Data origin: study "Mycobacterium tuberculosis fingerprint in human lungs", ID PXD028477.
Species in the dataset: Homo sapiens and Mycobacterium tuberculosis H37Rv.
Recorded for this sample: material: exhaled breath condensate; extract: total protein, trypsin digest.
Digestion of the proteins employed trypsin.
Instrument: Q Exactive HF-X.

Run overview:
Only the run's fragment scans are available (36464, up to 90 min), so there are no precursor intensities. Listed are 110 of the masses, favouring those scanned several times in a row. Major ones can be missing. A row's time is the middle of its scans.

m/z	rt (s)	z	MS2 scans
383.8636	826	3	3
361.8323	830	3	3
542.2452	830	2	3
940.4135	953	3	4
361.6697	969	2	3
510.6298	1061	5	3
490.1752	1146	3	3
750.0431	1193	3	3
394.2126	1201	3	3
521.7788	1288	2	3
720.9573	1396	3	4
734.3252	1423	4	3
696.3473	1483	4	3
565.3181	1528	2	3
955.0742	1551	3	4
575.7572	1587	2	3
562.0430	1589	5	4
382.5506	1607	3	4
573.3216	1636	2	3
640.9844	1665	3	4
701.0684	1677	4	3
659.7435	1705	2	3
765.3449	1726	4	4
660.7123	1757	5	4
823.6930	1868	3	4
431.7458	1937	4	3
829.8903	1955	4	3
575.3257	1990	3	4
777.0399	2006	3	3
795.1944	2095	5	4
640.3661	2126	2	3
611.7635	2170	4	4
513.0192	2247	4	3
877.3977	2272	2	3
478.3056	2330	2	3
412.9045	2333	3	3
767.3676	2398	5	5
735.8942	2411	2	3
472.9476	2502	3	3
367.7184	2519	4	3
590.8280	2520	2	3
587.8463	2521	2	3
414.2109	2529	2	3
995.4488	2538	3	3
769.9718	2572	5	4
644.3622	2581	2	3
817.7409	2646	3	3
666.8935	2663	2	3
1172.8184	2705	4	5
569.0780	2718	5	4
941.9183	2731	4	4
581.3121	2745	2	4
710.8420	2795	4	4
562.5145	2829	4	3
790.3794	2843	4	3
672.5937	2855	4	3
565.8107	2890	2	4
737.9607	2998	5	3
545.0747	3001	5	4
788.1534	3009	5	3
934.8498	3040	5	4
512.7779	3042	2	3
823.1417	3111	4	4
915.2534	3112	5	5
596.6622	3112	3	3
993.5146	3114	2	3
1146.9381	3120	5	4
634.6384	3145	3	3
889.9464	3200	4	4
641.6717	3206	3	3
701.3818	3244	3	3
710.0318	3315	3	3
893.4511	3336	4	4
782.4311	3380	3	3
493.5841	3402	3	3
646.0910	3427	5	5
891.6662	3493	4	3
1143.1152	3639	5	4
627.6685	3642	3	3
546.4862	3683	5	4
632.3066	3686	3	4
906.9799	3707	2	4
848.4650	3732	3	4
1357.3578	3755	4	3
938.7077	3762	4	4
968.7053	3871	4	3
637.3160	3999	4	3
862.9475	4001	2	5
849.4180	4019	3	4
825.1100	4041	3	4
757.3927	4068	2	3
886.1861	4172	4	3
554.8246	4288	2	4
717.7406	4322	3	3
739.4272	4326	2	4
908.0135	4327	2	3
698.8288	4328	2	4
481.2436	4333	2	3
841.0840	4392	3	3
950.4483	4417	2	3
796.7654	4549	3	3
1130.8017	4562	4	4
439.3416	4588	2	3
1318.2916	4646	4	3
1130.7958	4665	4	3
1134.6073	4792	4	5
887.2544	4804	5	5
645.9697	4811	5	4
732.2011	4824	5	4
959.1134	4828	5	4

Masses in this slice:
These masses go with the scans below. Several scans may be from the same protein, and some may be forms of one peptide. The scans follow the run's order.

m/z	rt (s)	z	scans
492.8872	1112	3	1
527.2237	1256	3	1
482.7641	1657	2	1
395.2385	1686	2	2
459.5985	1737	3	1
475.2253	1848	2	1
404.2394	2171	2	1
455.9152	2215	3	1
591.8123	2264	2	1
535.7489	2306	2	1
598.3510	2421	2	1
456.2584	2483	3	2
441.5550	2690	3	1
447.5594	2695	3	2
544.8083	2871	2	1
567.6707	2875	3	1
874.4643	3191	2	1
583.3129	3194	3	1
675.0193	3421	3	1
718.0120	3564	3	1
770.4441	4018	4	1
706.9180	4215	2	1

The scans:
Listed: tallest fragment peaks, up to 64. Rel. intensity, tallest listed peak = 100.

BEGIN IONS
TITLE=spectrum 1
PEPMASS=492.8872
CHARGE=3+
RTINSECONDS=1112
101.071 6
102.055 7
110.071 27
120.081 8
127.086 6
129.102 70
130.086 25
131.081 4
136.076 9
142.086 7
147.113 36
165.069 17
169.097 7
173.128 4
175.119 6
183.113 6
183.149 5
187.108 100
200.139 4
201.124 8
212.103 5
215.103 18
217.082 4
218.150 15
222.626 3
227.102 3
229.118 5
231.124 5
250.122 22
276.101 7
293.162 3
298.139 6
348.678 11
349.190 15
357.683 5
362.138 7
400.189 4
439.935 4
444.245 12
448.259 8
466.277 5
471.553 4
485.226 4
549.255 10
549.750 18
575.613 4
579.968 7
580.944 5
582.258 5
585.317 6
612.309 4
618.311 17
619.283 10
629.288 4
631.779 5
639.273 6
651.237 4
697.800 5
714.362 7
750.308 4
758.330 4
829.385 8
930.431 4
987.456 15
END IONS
Peak identities:
ion	m/z
immonium Q	101.071
immonium E	102.055
immonium H	110.071
y(1)-H2O	129.102
y(1)-NH3	130.086
y(1)	147.113
a(2)	187.108
b(2)	215.103
internal-TD	217.082
y(2)	250.122
internal-M[Oxidation]Q	276.101
y(5)²⁺	293.162
b(3)-CH4SO	298.139
y(6)-H2O²⁺	348.678
y(3)	349.190
y(6)²⁺	357.683
b(3)	362.138
y(4)	448.259
precursor-CH4SO³⁺	471.553
y(9)-H2O²⁺	485.226
y(10)-H2O²⁺	549.255
y(10)-NH3²⁺	549.750
y(5)	585.317
y(11)²⁺	631.779
y(6)	714.362
y(7)	829.385
y(8)	930.431
y(9)	987.456
Best match: DVM[Oxidation]QGTDEHVVCK (confidence 99%)

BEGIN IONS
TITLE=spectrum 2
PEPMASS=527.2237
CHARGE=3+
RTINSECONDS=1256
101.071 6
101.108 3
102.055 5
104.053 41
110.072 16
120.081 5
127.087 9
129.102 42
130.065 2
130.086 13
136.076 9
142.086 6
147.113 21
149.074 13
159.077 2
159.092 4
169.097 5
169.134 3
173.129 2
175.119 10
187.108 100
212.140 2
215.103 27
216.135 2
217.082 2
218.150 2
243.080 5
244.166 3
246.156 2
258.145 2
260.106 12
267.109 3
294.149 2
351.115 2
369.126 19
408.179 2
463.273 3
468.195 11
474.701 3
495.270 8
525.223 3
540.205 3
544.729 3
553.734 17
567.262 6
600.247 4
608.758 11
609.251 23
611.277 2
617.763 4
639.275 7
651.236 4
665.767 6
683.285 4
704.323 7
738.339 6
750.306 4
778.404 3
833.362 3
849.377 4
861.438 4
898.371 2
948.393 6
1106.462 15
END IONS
Against scan 1, the neutral mass is about 103.01 Da heavier. The peaks in common include scan 1's b(2) and y(1). Shifted by that mass, divided by the ion's charge: scan 1's y(11)²⁺ to 683.285.
Peak identities:
ion	m/z
immonium Q	101.071
immonium K	101.108
immonium E	102.055
immonium M	104.053
immonium H	110.072
y(1)-H2O	129.102
y(1)-NH3	130.086
y(1)	147.113
internal-GT	159.077
a(2)	187.108
b(2)	215.103
internal-TD	217.082
internal-MQ	260.106
internal-EH	267.109
y(2)-H2O	351.115
y(2)	369.126
y(6)-H2O²⁺	408.179
y(3)	468.195
y(7)²⁺	474.701
y(8)²⁺	525.223
y(9)-H2O²⁺	544.729
y(9)²⁺	553.734
y(4)	567.262
y(10)-H2O²⁺	608.758
y(10)-NH3²⁺	609.251
y(10)²⁺	617.763
y(11)²⁺	683.285
y(5)	704.323
y(6)	833.362
y(7)	948.393
y(9)	1106.462
Best match: DVMQGTDEHVVC[Cysteinyl]K (confidence 90%)

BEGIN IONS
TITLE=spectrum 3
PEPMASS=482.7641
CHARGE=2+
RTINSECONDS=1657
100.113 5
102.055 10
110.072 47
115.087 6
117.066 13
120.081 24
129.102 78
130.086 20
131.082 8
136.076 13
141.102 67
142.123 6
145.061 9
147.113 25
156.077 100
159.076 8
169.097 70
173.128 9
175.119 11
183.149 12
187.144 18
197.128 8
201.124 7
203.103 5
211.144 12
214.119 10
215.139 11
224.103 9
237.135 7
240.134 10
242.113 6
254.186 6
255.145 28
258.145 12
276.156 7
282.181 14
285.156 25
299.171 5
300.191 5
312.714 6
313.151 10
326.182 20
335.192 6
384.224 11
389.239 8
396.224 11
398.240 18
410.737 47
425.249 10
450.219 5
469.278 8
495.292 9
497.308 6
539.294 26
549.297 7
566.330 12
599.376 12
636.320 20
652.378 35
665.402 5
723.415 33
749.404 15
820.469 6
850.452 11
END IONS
Peak identities:
ion	m/z
immonium H	110.072
a(2)	117.066
b(2)	145.061
y(1)	156.077
a(3)	214.119
b(3)-H2O	224.103
y(2)-H2O	237.135
b(3)	242.113
y(2)	255.145
internal-PAI	282.181
a(4)	285.156
internal-AIN	299.171
b(4)	313.151
y(3)	326.182
internal-NVAV	384.224
internal-PAIN	396.224
internal-AINV	398.240
y(8)²⁺	410.737
y(4)	425.249
internal-PAINV	495.292
y(5)	539.294
internal-PAINVA	566.330
y(6)	652.378
y(7)	723.415
y(8)	820.469
Best match: GSPAINVAVH (confidence 99%)

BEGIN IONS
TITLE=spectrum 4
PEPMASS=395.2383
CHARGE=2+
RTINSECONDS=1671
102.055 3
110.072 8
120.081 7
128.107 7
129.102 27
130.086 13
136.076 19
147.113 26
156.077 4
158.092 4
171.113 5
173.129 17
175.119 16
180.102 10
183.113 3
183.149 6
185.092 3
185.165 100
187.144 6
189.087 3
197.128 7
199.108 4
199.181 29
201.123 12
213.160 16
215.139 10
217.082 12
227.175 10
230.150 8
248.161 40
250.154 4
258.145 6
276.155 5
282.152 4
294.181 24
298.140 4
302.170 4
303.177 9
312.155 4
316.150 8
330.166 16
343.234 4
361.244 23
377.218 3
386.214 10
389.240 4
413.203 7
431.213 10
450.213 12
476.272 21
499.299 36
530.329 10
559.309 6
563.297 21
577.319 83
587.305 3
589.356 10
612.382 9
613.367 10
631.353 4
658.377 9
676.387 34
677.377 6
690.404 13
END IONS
Peak identities:
ion	m/z
y(1)-H2O	129.102
y(1)-NH3	130.086
y(1)	147.113
internal-VT-CO	173.129
internal-VT-H2O	183.113
a(2)	185.165
internal-LT-CO	187.144
internal-TD-CO	189.087
internal-LT-H2O	197.128
internal-VT	201.123
b(2)	213.160
internal-LT	215.139
internal-TD	217.082
y(2)-H2O	230.150
y(2)	248.161
internal-VTD-H2O	298.140
internal-TDL-H2O	312.155
internal-VTD	316.150
internal-TDL	330.166
y(3)-H2O	343.234
y(3)	361.244
internal-TDLT	431.213
y(4)	476.272
y(5)-H2O	559.309
y(5)	577.319
y(6)-H2O	658.377
y(6)	676.387
Best match: LVTDLTK (confidence 90%)

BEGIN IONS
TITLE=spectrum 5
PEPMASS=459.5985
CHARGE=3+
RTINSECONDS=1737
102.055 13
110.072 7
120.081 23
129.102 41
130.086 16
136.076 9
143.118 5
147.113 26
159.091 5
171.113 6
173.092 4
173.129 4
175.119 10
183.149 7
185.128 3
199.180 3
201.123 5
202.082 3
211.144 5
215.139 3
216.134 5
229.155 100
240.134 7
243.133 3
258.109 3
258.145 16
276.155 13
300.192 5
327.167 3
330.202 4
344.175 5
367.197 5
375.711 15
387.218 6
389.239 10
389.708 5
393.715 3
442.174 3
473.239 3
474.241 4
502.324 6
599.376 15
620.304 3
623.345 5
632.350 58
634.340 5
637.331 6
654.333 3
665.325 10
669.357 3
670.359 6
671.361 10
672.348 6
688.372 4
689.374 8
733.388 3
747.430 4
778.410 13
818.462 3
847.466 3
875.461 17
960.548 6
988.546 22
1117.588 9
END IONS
Peak identities:
ion	m/z
immonium E	102.055
y(1)-H2O	129.102
y(1)-NH3	130.086
y(1)	147.113
y(2)-H2O	258.145
y(2)	276.155
y(5)²⁺	300.192
y(3)	389.239
b(8)²⁺	389.708
y(4)	502.324
y(5)	599.376
b(8)	778.410
a(9)	847.466
b(9)	875.461
a(10)	960.548
b(10)	988.546
Best match: D[Dehydrated]LVDGAPKPLLEK (confidence 20%); alternatively DLVD[Dehydrated]GAPKPLLEK (confidence 20%); alternatively anything else (confidence 60%)
The site of the modification is ambiguous.

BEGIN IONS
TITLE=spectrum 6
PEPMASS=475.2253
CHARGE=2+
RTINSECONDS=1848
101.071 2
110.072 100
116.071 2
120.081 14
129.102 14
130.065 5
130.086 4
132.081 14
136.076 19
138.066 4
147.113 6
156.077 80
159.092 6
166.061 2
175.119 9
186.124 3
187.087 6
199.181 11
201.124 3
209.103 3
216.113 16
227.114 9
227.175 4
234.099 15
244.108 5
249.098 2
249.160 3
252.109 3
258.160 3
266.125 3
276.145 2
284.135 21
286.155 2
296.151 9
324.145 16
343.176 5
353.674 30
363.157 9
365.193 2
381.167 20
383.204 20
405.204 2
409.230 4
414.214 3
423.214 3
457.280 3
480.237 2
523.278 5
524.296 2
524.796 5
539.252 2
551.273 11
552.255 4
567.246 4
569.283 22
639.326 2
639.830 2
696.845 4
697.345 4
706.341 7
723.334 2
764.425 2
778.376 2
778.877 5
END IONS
Peak identities:
ion	m/z
immonium H	110.072
y(1)-H2O	138.066
y(1)	156.077
immonium W	159.092
y(2)-H2O	209.103
a(2)	216.113
y(2)	227.114
b(2)	244.108
internal-WV-CO	258.160
y(3)-H2O	266.125
y(3)	284.135
internal-WV	286.155
internal-WH-CO	296.151
internal-WH	324.145
internal-WVG	343.176
y(6)²⁺	353.674
b(3)-H2O	363.157
y(4)-H2O	365.193
b(3)	381.167
y(4)	383.204
internal-WVGA	414.214
internal-HWV	423.214
internal-HWVG	480.237
a(4)	539.252
b(4)	567.246
y(5)	569.283
y(6)	706.341
b(6)	723.334
Best match: GWHWVGAH (confidence 99%)

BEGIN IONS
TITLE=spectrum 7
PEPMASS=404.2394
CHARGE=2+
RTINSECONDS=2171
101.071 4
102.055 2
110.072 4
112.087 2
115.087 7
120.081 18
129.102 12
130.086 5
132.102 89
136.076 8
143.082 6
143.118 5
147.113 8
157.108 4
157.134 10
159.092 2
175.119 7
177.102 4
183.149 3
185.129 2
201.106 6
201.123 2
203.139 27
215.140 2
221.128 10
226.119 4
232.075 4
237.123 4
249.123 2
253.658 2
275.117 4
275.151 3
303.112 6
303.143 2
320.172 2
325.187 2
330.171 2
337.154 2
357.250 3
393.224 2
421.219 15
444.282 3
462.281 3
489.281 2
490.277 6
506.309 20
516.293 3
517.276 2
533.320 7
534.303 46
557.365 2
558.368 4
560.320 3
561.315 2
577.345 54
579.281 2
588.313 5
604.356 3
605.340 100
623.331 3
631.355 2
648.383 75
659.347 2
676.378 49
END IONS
Peak identities:
ion	m/z
immonium R-NH3	112.087
internal-AA-CO	115.087
y(1)	132.102
immonium Y	136.076
internal-AA	143.082
y(2)-H2O	185.129
y(2)	203.139
internal-TI	215.140
b(2)-NH3	303.143
b(2)	320.172
a(3)	393.224
b(3)	421.219
a(4)	506.309
b(4)-H2O	516.293
b(4)-NH3	517.276
b(4)	534.303
a(5)	577.345
b(5)-NH3	588.313
b(5)	605.340
a(6)	648.383
b(6)-NH3	659.347
b(6)	676.378
Best match: RYTIAAL (confidence 98%)

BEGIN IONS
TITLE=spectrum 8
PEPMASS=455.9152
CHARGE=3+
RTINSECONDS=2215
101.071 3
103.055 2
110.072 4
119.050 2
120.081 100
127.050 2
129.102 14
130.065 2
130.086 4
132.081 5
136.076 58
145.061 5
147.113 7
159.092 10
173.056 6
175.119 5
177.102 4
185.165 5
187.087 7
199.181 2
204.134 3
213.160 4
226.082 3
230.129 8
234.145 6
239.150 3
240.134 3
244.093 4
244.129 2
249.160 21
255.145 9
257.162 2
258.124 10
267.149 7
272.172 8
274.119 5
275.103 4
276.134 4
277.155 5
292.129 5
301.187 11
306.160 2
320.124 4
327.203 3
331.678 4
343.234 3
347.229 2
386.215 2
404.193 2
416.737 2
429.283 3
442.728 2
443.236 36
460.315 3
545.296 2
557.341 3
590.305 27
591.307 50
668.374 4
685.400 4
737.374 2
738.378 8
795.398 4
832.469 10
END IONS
Peak identities:
ion	m/z
immonium Q	101.071
immonium F	120.081
y(1)-H2O	129.102
y(1)-NH3	130.086
immonium Y	136.076
y(1)	147.113
immonium W	159.092
y(2)	204.134
internal-AW-CO	230.129
a(2)	249.160
internal-QK	257.162
internal-AW	258.124
internal-FQ	276.134
b(2)	277.155
y(3)	301.187
internal-FQQ	404.193
y(7)²⁺	416.737
y(4)	429.283
y(9)²⁺	545.296
y(5)	557.341
y(6)-NH3	668.374
y(6)	685.400
y(7)	832.469
Best match: YLAWFQQKPGK (confidence 98%)

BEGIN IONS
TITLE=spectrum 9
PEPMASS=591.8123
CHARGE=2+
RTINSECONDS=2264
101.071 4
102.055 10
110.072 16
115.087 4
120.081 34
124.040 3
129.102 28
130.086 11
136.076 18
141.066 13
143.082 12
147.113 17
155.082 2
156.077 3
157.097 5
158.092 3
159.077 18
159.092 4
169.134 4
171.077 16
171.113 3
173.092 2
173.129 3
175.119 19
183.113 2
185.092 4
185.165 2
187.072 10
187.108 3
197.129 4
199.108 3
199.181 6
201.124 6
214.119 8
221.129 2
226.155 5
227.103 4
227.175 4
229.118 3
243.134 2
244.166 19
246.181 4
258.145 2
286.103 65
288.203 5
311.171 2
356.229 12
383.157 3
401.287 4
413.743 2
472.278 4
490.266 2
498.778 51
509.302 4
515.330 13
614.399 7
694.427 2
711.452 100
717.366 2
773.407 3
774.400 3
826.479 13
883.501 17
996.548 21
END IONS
Peak identities:
ion	m/z
immonium E	102.055
internal-P[Oxidation]G-CO	143.082
y(1)-NH3	158.092
a(2)	159.077
internal-PV-CO	169.134
internal-P[Oxidation]G	171.077
y(1)	175.119
b(2)	187.072
internal-PV	197.129
internal-LL-CO	199.181
internal-VN	214.119
internal-LL	227.175
internal-P[Oxidation]GD	286.103
y(2)	288.203
internal-PVN	311.171
y(6)²⁺	356.229
internal-P[Oxidation]GDP	383.157
y(3)	401.287
y(7)²⁺	413.743
y(9)-NH3²⁺	490.266
y(9)²⁺	498.778
y(4)	515.330
y(5)	614.399
y(6)-NH3	694.427
y(6)	711.452
y(7)	826.479
y(8)	883.501
y(9)	996.548
Best match: GEP[Oxidation]GDPVNLLR (confidence 90%)

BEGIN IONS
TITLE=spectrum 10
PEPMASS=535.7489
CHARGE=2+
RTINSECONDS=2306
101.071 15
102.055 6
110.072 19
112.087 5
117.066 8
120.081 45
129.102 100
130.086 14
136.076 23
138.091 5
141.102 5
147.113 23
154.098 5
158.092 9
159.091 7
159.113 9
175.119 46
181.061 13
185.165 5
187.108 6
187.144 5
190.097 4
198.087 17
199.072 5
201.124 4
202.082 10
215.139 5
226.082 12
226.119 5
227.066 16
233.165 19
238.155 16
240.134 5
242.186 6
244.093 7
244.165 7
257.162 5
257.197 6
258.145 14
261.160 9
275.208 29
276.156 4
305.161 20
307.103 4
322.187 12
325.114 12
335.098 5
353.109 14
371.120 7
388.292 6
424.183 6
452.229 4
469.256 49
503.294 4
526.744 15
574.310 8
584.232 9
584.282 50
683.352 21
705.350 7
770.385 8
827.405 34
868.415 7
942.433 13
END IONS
Peak identities:
ion	m/z
a(1)	101.071
immonium R-NH3	112.087
immonium F	120.081
y(1)-NH3	158.092
internal-SV-CO	159.113
y(1)	175.119
internal-SV	187.108
b(2)-H2O	226.082
b(2)-NH3	227.066
b(2)	244.093
y(2)-NH3	305.161
y(2)	322.187
b(4)-NH3	371.120
y(3)-NH3	452.229
y(3)	469.256
precursor-H2O²⁺	526.744
b(6)-H2O	584.232
y(4)	584.282
y(5)	683.352
y(6)	770.385
y(7)	827.405
y(8)	942.433
Best match: QDGSVDFFR (confidence 99%)

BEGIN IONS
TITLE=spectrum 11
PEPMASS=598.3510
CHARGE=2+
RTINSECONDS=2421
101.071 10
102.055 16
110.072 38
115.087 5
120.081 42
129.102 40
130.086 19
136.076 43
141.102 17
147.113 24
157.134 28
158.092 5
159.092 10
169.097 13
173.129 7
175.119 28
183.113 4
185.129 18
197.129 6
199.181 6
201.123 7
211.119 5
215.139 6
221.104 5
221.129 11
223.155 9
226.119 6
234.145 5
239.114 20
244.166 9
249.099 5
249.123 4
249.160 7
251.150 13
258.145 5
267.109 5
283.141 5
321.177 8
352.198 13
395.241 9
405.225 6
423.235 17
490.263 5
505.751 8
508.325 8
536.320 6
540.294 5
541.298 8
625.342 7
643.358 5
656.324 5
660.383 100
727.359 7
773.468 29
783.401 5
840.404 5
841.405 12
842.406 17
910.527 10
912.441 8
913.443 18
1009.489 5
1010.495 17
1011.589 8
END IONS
Peak identities:
ion	m/z
immonium H	110.072
immonium F	120.081
internal-PA-CO	141.102
a(2)	157.134
y(1)-NH3	158.092
internal-PA	169.097
y(1)	175.119
b(2)	185.129
internal-IT-H2O	197.129
internal-TH-CO	211.119
internal-IT	215.139
internal-TH-H2O	221.104
internal-HL-CO	223.155
internal-PAG	226.119
internal-TH	239.114
internal-HL	251.150
internal-ITH	352.198
a(4)	395.241
b(4)-H2O	405.225
b(4)	423.235
a(5)	508.325
b(5)	536.320
y(6)-NH3	643.358
y(6)	660.383
y(7)	773.468
y(8)	910.527
Best match: AITHLPAGIFR (confidence 99%)

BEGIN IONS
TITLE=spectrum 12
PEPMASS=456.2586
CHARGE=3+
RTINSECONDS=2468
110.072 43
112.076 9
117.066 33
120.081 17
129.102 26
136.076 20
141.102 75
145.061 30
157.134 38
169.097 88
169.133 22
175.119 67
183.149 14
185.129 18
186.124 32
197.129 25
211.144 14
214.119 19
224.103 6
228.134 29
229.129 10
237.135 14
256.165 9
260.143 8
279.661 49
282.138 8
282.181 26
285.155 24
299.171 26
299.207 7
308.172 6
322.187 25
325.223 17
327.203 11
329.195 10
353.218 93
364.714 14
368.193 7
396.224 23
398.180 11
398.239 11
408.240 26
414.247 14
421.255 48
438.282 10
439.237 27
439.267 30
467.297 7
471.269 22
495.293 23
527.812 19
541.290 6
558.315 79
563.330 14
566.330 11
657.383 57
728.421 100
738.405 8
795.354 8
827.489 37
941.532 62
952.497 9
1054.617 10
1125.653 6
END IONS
Compared with scan 3, this peptide measures about 402.24 Da heavier. Shared peaks include that scan's b(2). Moved by the same mass: that scan's y(1) to 558.315 (y(4) here), y(2) to 657.383 (y(5) here), y(3) to 728.421 (y(6) here), y(4) to 827.489 (y(7) here), y(5) to 941.532 (y(8) here).
Peak identities:
ion	m/z
immonium H	110.072
a(2)	117.066
immonium F	120.081
internal-PA-CO	141.102
b(2)	145.061
internal-AI-CO	157.134
internal-PA	169.097
y(1)	175.119
internal-AI	185.129
a(3)	214.119
b(3)-H2O	224.103
internal-IN	228.134
internal-VH	237.135
y(4)²⁺	279.661
internal-PAI	282.181
internal-NVA	285.155
internal-AIN	299.171
internal-AVH	308.172
y(2)	322.187
internal-INV	327.203
y(5)²⁺	329.195
y(6)²⁺	364.714
internal-PAIN	396.224
internal-AINV	398.239
y(11)³⁺	408.240
y(7)²⁺	414.247
y(3)	421.255
y(8)²⁺	471.269
internal-PAINV	495.293
y(9)²⁺	527.812
y(4)-NH3	541.290
y(4)	558.315
y(10)²⁺	563.330
internal-PAINVA	566.330
y(5)	657.383
y(6)	728.421
y(7)	827.489
y(8)	941.532
y(9)	1054.617
y(10)	1125.653
Best match: GSPAINVAVHVFR (confidence 99%)

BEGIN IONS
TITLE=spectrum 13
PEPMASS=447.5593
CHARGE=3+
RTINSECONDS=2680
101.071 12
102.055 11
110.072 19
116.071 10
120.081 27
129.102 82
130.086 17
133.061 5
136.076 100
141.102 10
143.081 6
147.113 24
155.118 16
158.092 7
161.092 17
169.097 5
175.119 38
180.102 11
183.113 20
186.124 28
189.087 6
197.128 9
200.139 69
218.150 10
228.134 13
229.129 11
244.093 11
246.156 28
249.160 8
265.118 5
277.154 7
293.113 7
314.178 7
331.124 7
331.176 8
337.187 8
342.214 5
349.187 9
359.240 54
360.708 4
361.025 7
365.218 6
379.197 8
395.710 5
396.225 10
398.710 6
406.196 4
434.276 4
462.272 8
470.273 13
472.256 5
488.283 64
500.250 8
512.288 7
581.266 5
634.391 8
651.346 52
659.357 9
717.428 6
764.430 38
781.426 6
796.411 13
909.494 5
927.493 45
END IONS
Peak identities:
ion	m/z
immonium Q	101.071
immonium H	110.072
immonium F	120.081
y(1)-H2O	129.102
y(1)-NH3	130.086
y(1)	147.113
a(2)	161.092
y(3)²⁺	183.113
b(2)	189.087
y(2)-H2O	200.139
y(2)	218.150
y(3)	365.218
y(6)²⁺	398.710
y(4)	512.288
y(5)	659.357
y(6)	796.411
y(7)	909.494
Best match: TSDQIHFFFAK (confidence 99%)

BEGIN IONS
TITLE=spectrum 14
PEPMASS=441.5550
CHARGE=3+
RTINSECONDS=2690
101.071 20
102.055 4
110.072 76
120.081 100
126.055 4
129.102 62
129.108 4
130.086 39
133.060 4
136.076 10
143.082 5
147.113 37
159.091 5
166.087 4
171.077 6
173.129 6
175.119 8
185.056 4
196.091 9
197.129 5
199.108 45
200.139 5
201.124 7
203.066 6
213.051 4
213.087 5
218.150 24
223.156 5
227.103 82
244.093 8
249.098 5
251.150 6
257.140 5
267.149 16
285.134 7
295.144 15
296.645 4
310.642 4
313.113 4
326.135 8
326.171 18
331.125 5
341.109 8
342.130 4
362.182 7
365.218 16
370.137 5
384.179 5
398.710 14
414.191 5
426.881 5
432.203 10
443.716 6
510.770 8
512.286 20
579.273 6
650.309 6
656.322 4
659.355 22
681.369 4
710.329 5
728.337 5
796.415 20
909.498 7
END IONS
Peak identities:
ion	m/z
immonium Q	101.071
immonium H	110.072
immonium F	120.081
y(1)-H2O	129.102
y(1)-NH3	130.086
a(2)	143.082
y(1)	147.113
b(2)	171.077
internal-S[Dehydrated]D	185.056
y(2)-H2O	200.139
y(2)-NH3	201.124
y(2)	218.150
internal-IH-CO	223.156
internal-DQ	244.093
internal-IH	251.150
internal-HF-CO	257.140
internal-FF-CO	267.149
internal-HF	285.134
internal-FF	295.144
internal-S[Dehydrated]DQ	313.113
y(3)	365.218
y(6)²⁺	398.710
internal-HFF	432.203
y(8)-NH3²⁺	510.770
y(4)	512.286
internal-HFFF	579.273
y(5)	659.355
y(6)	796.415
y(7)	909.498
Best match: TS[Dehydrated]DQIHFFFAK (confidence 40%); alternatively T[Dehydrated]SDQIHFFFAK (confidence 25%); alternatively TSD[Dehydrated]QIHFFFAK (confidence 25%)
The site of the modification is ambiguous.

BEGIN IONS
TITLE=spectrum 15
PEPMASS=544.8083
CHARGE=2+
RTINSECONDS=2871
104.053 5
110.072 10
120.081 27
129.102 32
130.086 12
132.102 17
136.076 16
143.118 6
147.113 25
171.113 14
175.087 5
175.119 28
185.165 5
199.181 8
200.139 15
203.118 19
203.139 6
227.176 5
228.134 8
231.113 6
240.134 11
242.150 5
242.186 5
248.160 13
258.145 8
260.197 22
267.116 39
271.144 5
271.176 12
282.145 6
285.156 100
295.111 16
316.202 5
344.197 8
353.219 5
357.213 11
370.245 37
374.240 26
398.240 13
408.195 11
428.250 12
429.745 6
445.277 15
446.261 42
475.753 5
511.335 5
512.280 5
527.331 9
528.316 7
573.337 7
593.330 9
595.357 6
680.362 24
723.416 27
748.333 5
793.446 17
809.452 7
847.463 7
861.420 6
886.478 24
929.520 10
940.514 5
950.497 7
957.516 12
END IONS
Peak identities:
ion	m/z
y(1)	132.102
immonium Y	136.076
y(2)	203.139
b(3)	242.150
b(5)	511.335
b(7)	723.416
y(7)	847.463
b(8)	886.478
a(9)	929.520
b(9)	957.516
Best match: AGLLRPDYAL (confidence 70%); alternatively anything else (confidence 30%)

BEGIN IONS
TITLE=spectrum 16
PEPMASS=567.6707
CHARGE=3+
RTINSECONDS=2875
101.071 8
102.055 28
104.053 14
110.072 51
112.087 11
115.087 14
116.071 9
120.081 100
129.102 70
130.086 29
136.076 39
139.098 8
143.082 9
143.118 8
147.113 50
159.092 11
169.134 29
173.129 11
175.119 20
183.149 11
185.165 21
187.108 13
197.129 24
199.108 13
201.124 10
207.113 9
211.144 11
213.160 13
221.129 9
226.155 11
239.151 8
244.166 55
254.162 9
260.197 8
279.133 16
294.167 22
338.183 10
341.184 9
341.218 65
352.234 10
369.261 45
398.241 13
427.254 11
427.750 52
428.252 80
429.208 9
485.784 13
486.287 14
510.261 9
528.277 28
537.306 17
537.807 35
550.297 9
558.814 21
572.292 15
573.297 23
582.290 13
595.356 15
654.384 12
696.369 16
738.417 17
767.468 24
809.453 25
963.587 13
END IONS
Peak identities:
ion	m/z
a(1)	102.055
y(1)-H2O	129.102
y(1)-NH3	130.086
y(1)	147.113
y(2)-H2O	226.155
y(2)	244.166
y(3)	341.218
internal-IAEL	427.254
b(3)	429.208
b(4)-H2O	510.261
b(4)	528.277
y(6)	654.384
b(6)	738.417
y(7)	767.468
y(9)	963.587
Best match: EK[Carbamidomethyl]NVPLPVIAELPPK (confidence 65%); alternatively E[Carbamidomethyl]KNVPLPVIAELPPK (confidence 5%); alternatively anything else (confidence 30%)
The site of the modification is ambiguous.

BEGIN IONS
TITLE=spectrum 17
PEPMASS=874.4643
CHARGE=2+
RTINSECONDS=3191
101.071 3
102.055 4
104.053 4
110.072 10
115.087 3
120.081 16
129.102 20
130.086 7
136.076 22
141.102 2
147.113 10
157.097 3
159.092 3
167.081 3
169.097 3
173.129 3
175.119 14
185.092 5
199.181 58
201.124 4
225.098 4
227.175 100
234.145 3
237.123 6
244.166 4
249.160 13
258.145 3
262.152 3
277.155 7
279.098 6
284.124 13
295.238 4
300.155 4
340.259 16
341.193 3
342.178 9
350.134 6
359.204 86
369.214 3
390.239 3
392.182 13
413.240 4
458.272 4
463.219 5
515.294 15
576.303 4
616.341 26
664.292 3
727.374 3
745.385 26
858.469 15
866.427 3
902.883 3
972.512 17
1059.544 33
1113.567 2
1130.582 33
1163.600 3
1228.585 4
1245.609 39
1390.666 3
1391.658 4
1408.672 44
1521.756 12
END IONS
Peak identities:
ion	m/z
immonium E	102.055
internal-GV-CO	129.102
immonium Y	136.076
internal-GV	157.097
internal-PS-H2O	167.081
y(1)	175.119
internal-PS	185.092
a(2)	199.181
b(2)	227.175
internal-IY-CO	249.160
internal-TGV	258.145
y(2)	262.152
internal-IY	277.155
internal-YD	279.098
b(3)	340.259
y(3)-H2O	341.193
y(3)-NH3	342.178
internal-YDA	350.134
y(3)	359.204
internal-LIY	390.239
internal-IYD	392.182
y(4)	458.272
internal-IYDA	463.219
y(5)	515.294
y(6)	616.341
y(7)-H2O	727.374
y(7)	745.385
y(8)	858.469
y(9)	972.512
y(10)	1059.544
y(11)	1130.582
y(12)-NH3	1228.585
y(12)	1245.609
y(13)-H2O	1390.666
y(13)-H2O iso1	1391.658
y(13)	1408.672
y(14)	1521.756
Best match: LLIYDASNLETGVPSR (confidence 99%)

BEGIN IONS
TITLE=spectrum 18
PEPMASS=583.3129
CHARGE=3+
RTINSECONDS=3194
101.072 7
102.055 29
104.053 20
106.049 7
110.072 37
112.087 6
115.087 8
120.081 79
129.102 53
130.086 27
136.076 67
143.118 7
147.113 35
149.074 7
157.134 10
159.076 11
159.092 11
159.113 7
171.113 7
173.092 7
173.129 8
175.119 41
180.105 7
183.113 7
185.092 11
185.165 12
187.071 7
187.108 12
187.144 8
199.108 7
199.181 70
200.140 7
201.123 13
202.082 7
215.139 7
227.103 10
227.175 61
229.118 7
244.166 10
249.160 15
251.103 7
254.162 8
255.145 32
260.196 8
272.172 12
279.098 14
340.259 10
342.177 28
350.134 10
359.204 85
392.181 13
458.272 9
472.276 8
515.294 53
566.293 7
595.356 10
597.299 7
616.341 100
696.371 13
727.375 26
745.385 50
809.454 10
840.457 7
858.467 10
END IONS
Same neutral mass as scan 17, in a different charge state and at about the same time. Recurring here: scan 17's b(3), y(1), y(3), y(4), y(5), y(6), y(7) and y(8).
Peak identities:
ion	m/z
immonium E	102.055
immonium R-NH3	112.087
immonium Y	136.076
internal-AS	159.076
y(1)	175.119
y(3)²⁺	180.105
internal-PS	185.092
internal-DA	187.071
a(2)	199.181
internal-SN	202.082
b(2)	227.175
internal-YD-CO	251.103
internal-YD	279.098
b(3)	340.259
y(3)-NH3	342.177
internal-YDA	350.134
y(3)	359.204
internal-IYD	392.181
y(4)	458.272
y(5)	515.294
y(6)	616.341
y(7)-H2O	727.375
y(7)	745.385
y(8)-H2O	840.457
y(8)	858.467
Best match: LLIYDASNLETGVPSR (confidence 99%)

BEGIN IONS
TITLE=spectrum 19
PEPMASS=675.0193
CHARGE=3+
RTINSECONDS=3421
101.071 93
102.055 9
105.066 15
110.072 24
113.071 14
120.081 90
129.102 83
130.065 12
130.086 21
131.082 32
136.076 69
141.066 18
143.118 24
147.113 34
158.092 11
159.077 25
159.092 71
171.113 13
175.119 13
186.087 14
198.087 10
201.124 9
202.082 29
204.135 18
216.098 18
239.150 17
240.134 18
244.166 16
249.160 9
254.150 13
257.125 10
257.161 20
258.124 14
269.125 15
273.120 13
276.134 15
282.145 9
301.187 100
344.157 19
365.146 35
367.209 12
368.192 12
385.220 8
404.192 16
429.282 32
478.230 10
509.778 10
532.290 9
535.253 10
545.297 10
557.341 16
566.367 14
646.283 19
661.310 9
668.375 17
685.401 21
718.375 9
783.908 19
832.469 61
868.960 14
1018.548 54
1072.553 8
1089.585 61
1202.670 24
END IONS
Compared with scan 8, the neutral mass is about 657.31 Da heavier. The peaks in common include that scan's y(1), y(2), y(3), y(4), y(5), y(6), y(7) and y(9)²⁺.
Peak identities:
ion	m/z
immonium Q	101.071
immonium F	120.081
y(1)-H2O	129.102
y(1)-NH3	130.086
a(2)	131.082
immonium Y	136.076
b(2)-H2O	141.066
internal-GI-CO	143.118
y(1)	147.113
internal-QG-CO	158.092
b(2)	159.077
immonium W	159.092
internal-GI	171.113
internal-QG	186.087
internal-SQ-H2O	198.087
internal-IS	201.124
internal-SN	202.082
y(2)	204.135
internal-SQ	216.098
internal-QQ	257.125
internal-QK	257.161
internal-AW	258.124
b(3)-H2O	269.125
internal-SQG	273.120
internal-FQ	276.134
y(3)	301.187
b(4)	344.157
internal-SNY	365.146
internal-QQK	385.220
internal-FQQ	404.192
y(4)	429.282
internal-ISNY	478.230
y(8)²⁺	509.778
internal-FQQK	532.290
y(9)²⁺	545.297
y(5)	557.341
y(6)-NH3	668.375
y(6)	685.401
y(13)²⁺	783.908
y(7)	832.469
y(15)²⁺	868.960
y(8)	1018.548
y(9)-NH3	1072.553
y(9)	1089.585
y(10)	1202.670
Best match: ASQGISNYLAWFQQKPGK (confidence 99%)

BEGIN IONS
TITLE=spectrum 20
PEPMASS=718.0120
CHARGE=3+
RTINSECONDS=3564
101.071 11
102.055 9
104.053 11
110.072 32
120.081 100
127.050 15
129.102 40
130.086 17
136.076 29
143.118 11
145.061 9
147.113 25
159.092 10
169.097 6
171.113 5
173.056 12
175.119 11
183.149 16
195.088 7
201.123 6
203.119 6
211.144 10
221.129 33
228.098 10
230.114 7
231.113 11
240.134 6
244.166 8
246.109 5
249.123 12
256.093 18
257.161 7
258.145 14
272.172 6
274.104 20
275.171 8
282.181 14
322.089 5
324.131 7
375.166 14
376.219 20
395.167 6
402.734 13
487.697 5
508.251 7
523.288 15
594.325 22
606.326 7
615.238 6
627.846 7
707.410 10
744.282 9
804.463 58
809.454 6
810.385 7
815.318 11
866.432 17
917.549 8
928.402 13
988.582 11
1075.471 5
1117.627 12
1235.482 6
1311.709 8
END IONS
Peak identities:
ion	m/z
immonium Q	101.071
immonium E	102.055
immonium M	104.053
immonium H	110.072
immonium F	120.081
y(1)-H2O	129.102
y(1)-NH3	130.086
a(2)	145.061
y(1)	147.113
b(2)	173.056
internal-LP-CO	183.149
internal-GH	195.088
internal-LP	211.144
internal-TF-CO	221.129
internal-TQ	230.114
internal-TF-H2O	231.113
a(3)	246.109
internal-TF	249.123
b(3)-H2O	256.093
y(2)-H2O	257.161
y(2)-NH3	258.145
b(3)	274.104
y(2)	275.171
internal-ALP	282.181
internal-SCM	322.089
internal-GHE	324.131
y(3)	376.219
internal-GHEA	395.167
y(7)²⁺	402.734
y(4)	523.288
y(5)	594.325
y(11)²⁺	627.846
y(6)	707.410
y(7)	804.463
y(16)²⁺	866.432
y(8)	917.549
y(9)	988.582
y(10)	1117.627
b(12)	1235.482
y(12)	1311.709
Best match: GDTFSCMVGHEALPLAFTQK (confidence 99%)

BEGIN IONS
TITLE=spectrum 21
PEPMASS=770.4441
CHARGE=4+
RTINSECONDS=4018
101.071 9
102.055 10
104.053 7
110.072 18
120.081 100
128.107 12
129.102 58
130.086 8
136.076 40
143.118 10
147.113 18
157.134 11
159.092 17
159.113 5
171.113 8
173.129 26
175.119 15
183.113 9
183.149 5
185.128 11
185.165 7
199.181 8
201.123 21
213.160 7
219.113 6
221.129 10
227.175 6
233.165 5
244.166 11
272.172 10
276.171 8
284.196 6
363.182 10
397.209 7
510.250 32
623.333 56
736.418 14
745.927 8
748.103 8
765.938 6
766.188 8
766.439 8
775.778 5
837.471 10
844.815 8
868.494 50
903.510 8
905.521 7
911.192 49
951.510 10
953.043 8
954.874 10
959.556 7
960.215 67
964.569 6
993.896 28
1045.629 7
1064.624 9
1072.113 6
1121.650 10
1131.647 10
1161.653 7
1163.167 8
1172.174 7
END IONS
Peak identities:
ion	m/z
immonium E	102.055
immonium M	104.053
immonium F	120.081
a(2)	173.129
y(1)	175.119
b(2)-H2O	183.113
internal-LV-CO	185.165
internal-II-CO	199.181
b(2)	201.123
internal-LV	213.160
internal-II	227.175
internal-FK	276.171
y(3)	363.182
y(4)	510.250
y(5)	623.333
y(6)	736.418
b(19)³⁺	748.103
precursor-H2O⁴⁺	765.938
precursor-NH3⁴⁺	766.188
precursor-NH3⁴⁺ iso1	766.439
y(7)	837.471
y(21)³⁺	844.815
y(22)³⁺	868.494
y(15)²⁺	903.510
y(23)³⁺	911.192
y(8)	951.510
y(16)²⁺	953.043
b(16)²⁺	959.556
y(24)³⁺	960.215
y(25)³⁺	993.896
b(18)²⁺	1064.624
b(19)²⁺	1121.650
y(19)²⁺	1131.647
y(10)	1161.653
b(20)-H2O²⁺	1163.167
b(20)²⁺	1172.174
Best match: VTFKANRPFLVFIREVPLNTIIFMGR (confidence 99%)

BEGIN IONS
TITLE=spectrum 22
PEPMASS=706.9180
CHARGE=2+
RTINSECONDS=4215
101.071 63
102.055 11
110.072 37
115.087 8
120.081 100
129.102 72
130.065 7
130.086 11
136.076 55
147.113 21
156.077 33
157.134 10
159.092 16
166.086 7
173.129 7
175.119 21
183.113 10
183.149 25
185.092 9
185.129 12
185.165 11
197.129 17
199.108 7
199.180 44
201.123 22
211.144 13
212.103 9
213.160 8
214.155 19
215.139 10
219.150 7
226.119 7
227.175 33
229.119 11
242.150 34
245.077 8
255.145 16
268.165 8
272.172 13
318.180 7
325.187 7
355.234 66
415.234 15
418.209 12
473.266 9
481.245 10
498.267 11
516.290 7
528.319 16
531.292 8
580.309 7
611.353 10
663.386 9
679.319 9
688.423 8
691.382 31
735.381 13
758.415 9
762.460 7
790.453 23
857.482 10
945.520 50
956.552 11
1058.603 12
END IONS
Peak identities:
ion	m/z
immonium Q	101.071
immonium H	110.072
immonium F	120.081
immonium Y	136.076
y(1)	156.077
internal-LP-CO	183.149
a(2)	199.180
internal-LP	211.144
internal-LQ-CO	214.155
b(2)	227.175
internal-LQ	242.150
y(2)	255.145
internal-PLG	268.165
internal-LGF	318.180
b(3)	355.234
internal-PLGF	415.234
y(3)	418.209
y(8)²⁺	473.266
internal-GFLY	481.245
internal-PLGFL	528.319
y(4)	531.292
internal-PLGFLY	691.382
y(6)	735.381
y(8)	945.520
y(9)	1058.603
Best match: LLQLPLGFLYVH (confidence 99%)

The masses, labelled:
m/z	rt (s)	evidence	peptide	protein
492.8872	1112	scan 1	DVM[Oxidation]QGTDEHVVCK	IGHM
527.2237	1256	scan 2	DVMQGTDEHVVC[Cysteinyl]K	IGHM
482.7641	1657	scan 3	GSPAINVAVH	TTR
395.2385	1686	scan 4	LVTDLTK	ALB
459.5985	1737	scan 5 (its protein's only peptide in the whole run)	D[Dehydrated]LVDGAPKPLLEK (only a guess)	rplL, if the peptide is right (rests on one peptide)
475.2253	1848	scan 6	GWHWVGAH	PGLYRP2
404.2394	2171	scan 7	RYTIAAL	TTR
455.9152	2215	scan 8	YLAWFQQKPGK	IGKV1-16 (or a close relative)
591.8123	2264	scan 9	GEP[Oxidation]GDPVNLLR	FCN3
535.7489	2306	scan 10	QDGSVDFFR	FCN3
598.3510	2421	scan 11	AITHLPAGIFR	CPN2
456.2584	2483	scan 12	GSPAINVAVHVFR	TTR
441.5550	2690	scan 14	TS[Dehydrated]DQIHFFFAK (site uncertain)	SERPINC1
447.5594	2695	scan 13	TSDQIHFFFAK	SERPINC1
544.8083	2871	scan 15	AGLLRPDYAL (uncertain)	PGLYRP2, if the peptide is right
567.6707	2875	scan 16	EK[Carbamidomethyl]NVPLPVIAELPPK (uncertain)	IGHM, if the peptide is right
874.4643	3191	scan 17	LLIYDASNLETGVPSR	IGKV1-33
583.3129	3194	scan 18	LLIYDASNLETGVPSR	IGKV1-33
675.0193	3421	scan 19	ASQGISNYLAWFQQKPGK	IGKV1-16
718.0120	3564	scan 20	GDTFSCMVGHEALPLAFTQK	IGHA1
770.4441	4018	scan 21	VTFKANRPFLVFIREVPLNTIIFMGR	SERPINC1
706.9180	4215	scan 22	LLQLPLGFLYVH	PGLYRP2

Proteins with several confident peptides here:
- Scans 3, 7 and 12: 3 peptides of Transthyretin (TTR, P02766). These scans cover residues 42-54 and 124-130 of its 147 residues.
- Scans 6 and 22: 2 peptides of N-acetylmuramoyl-L-alanine amidase (PGLYRP2, Q96PD5). These scans cover residues 399-410 and 462-469 of its 576 residues. Scan 15 may belong here too.
- Scans 8 and 19: 2 peptides of Immunoglobulin kappa variable 1-16 (IGKV1-16, P04430). These scans cover residues 47-64 of its 117 residues. 1 of the peptides could also come from a close relative.
- Scans 9 and 10: 2 peptides of Ficolin-3 (FCN3, O75636). These scans cover residues 75-85 and 137-145 of its 299 residues.
- Scans 13, 14 and 21: 2 peptides of Antithrombin-III (SERPINC1, P01008). These scans cover residues 147-157 and 432-457 of its 464 residues.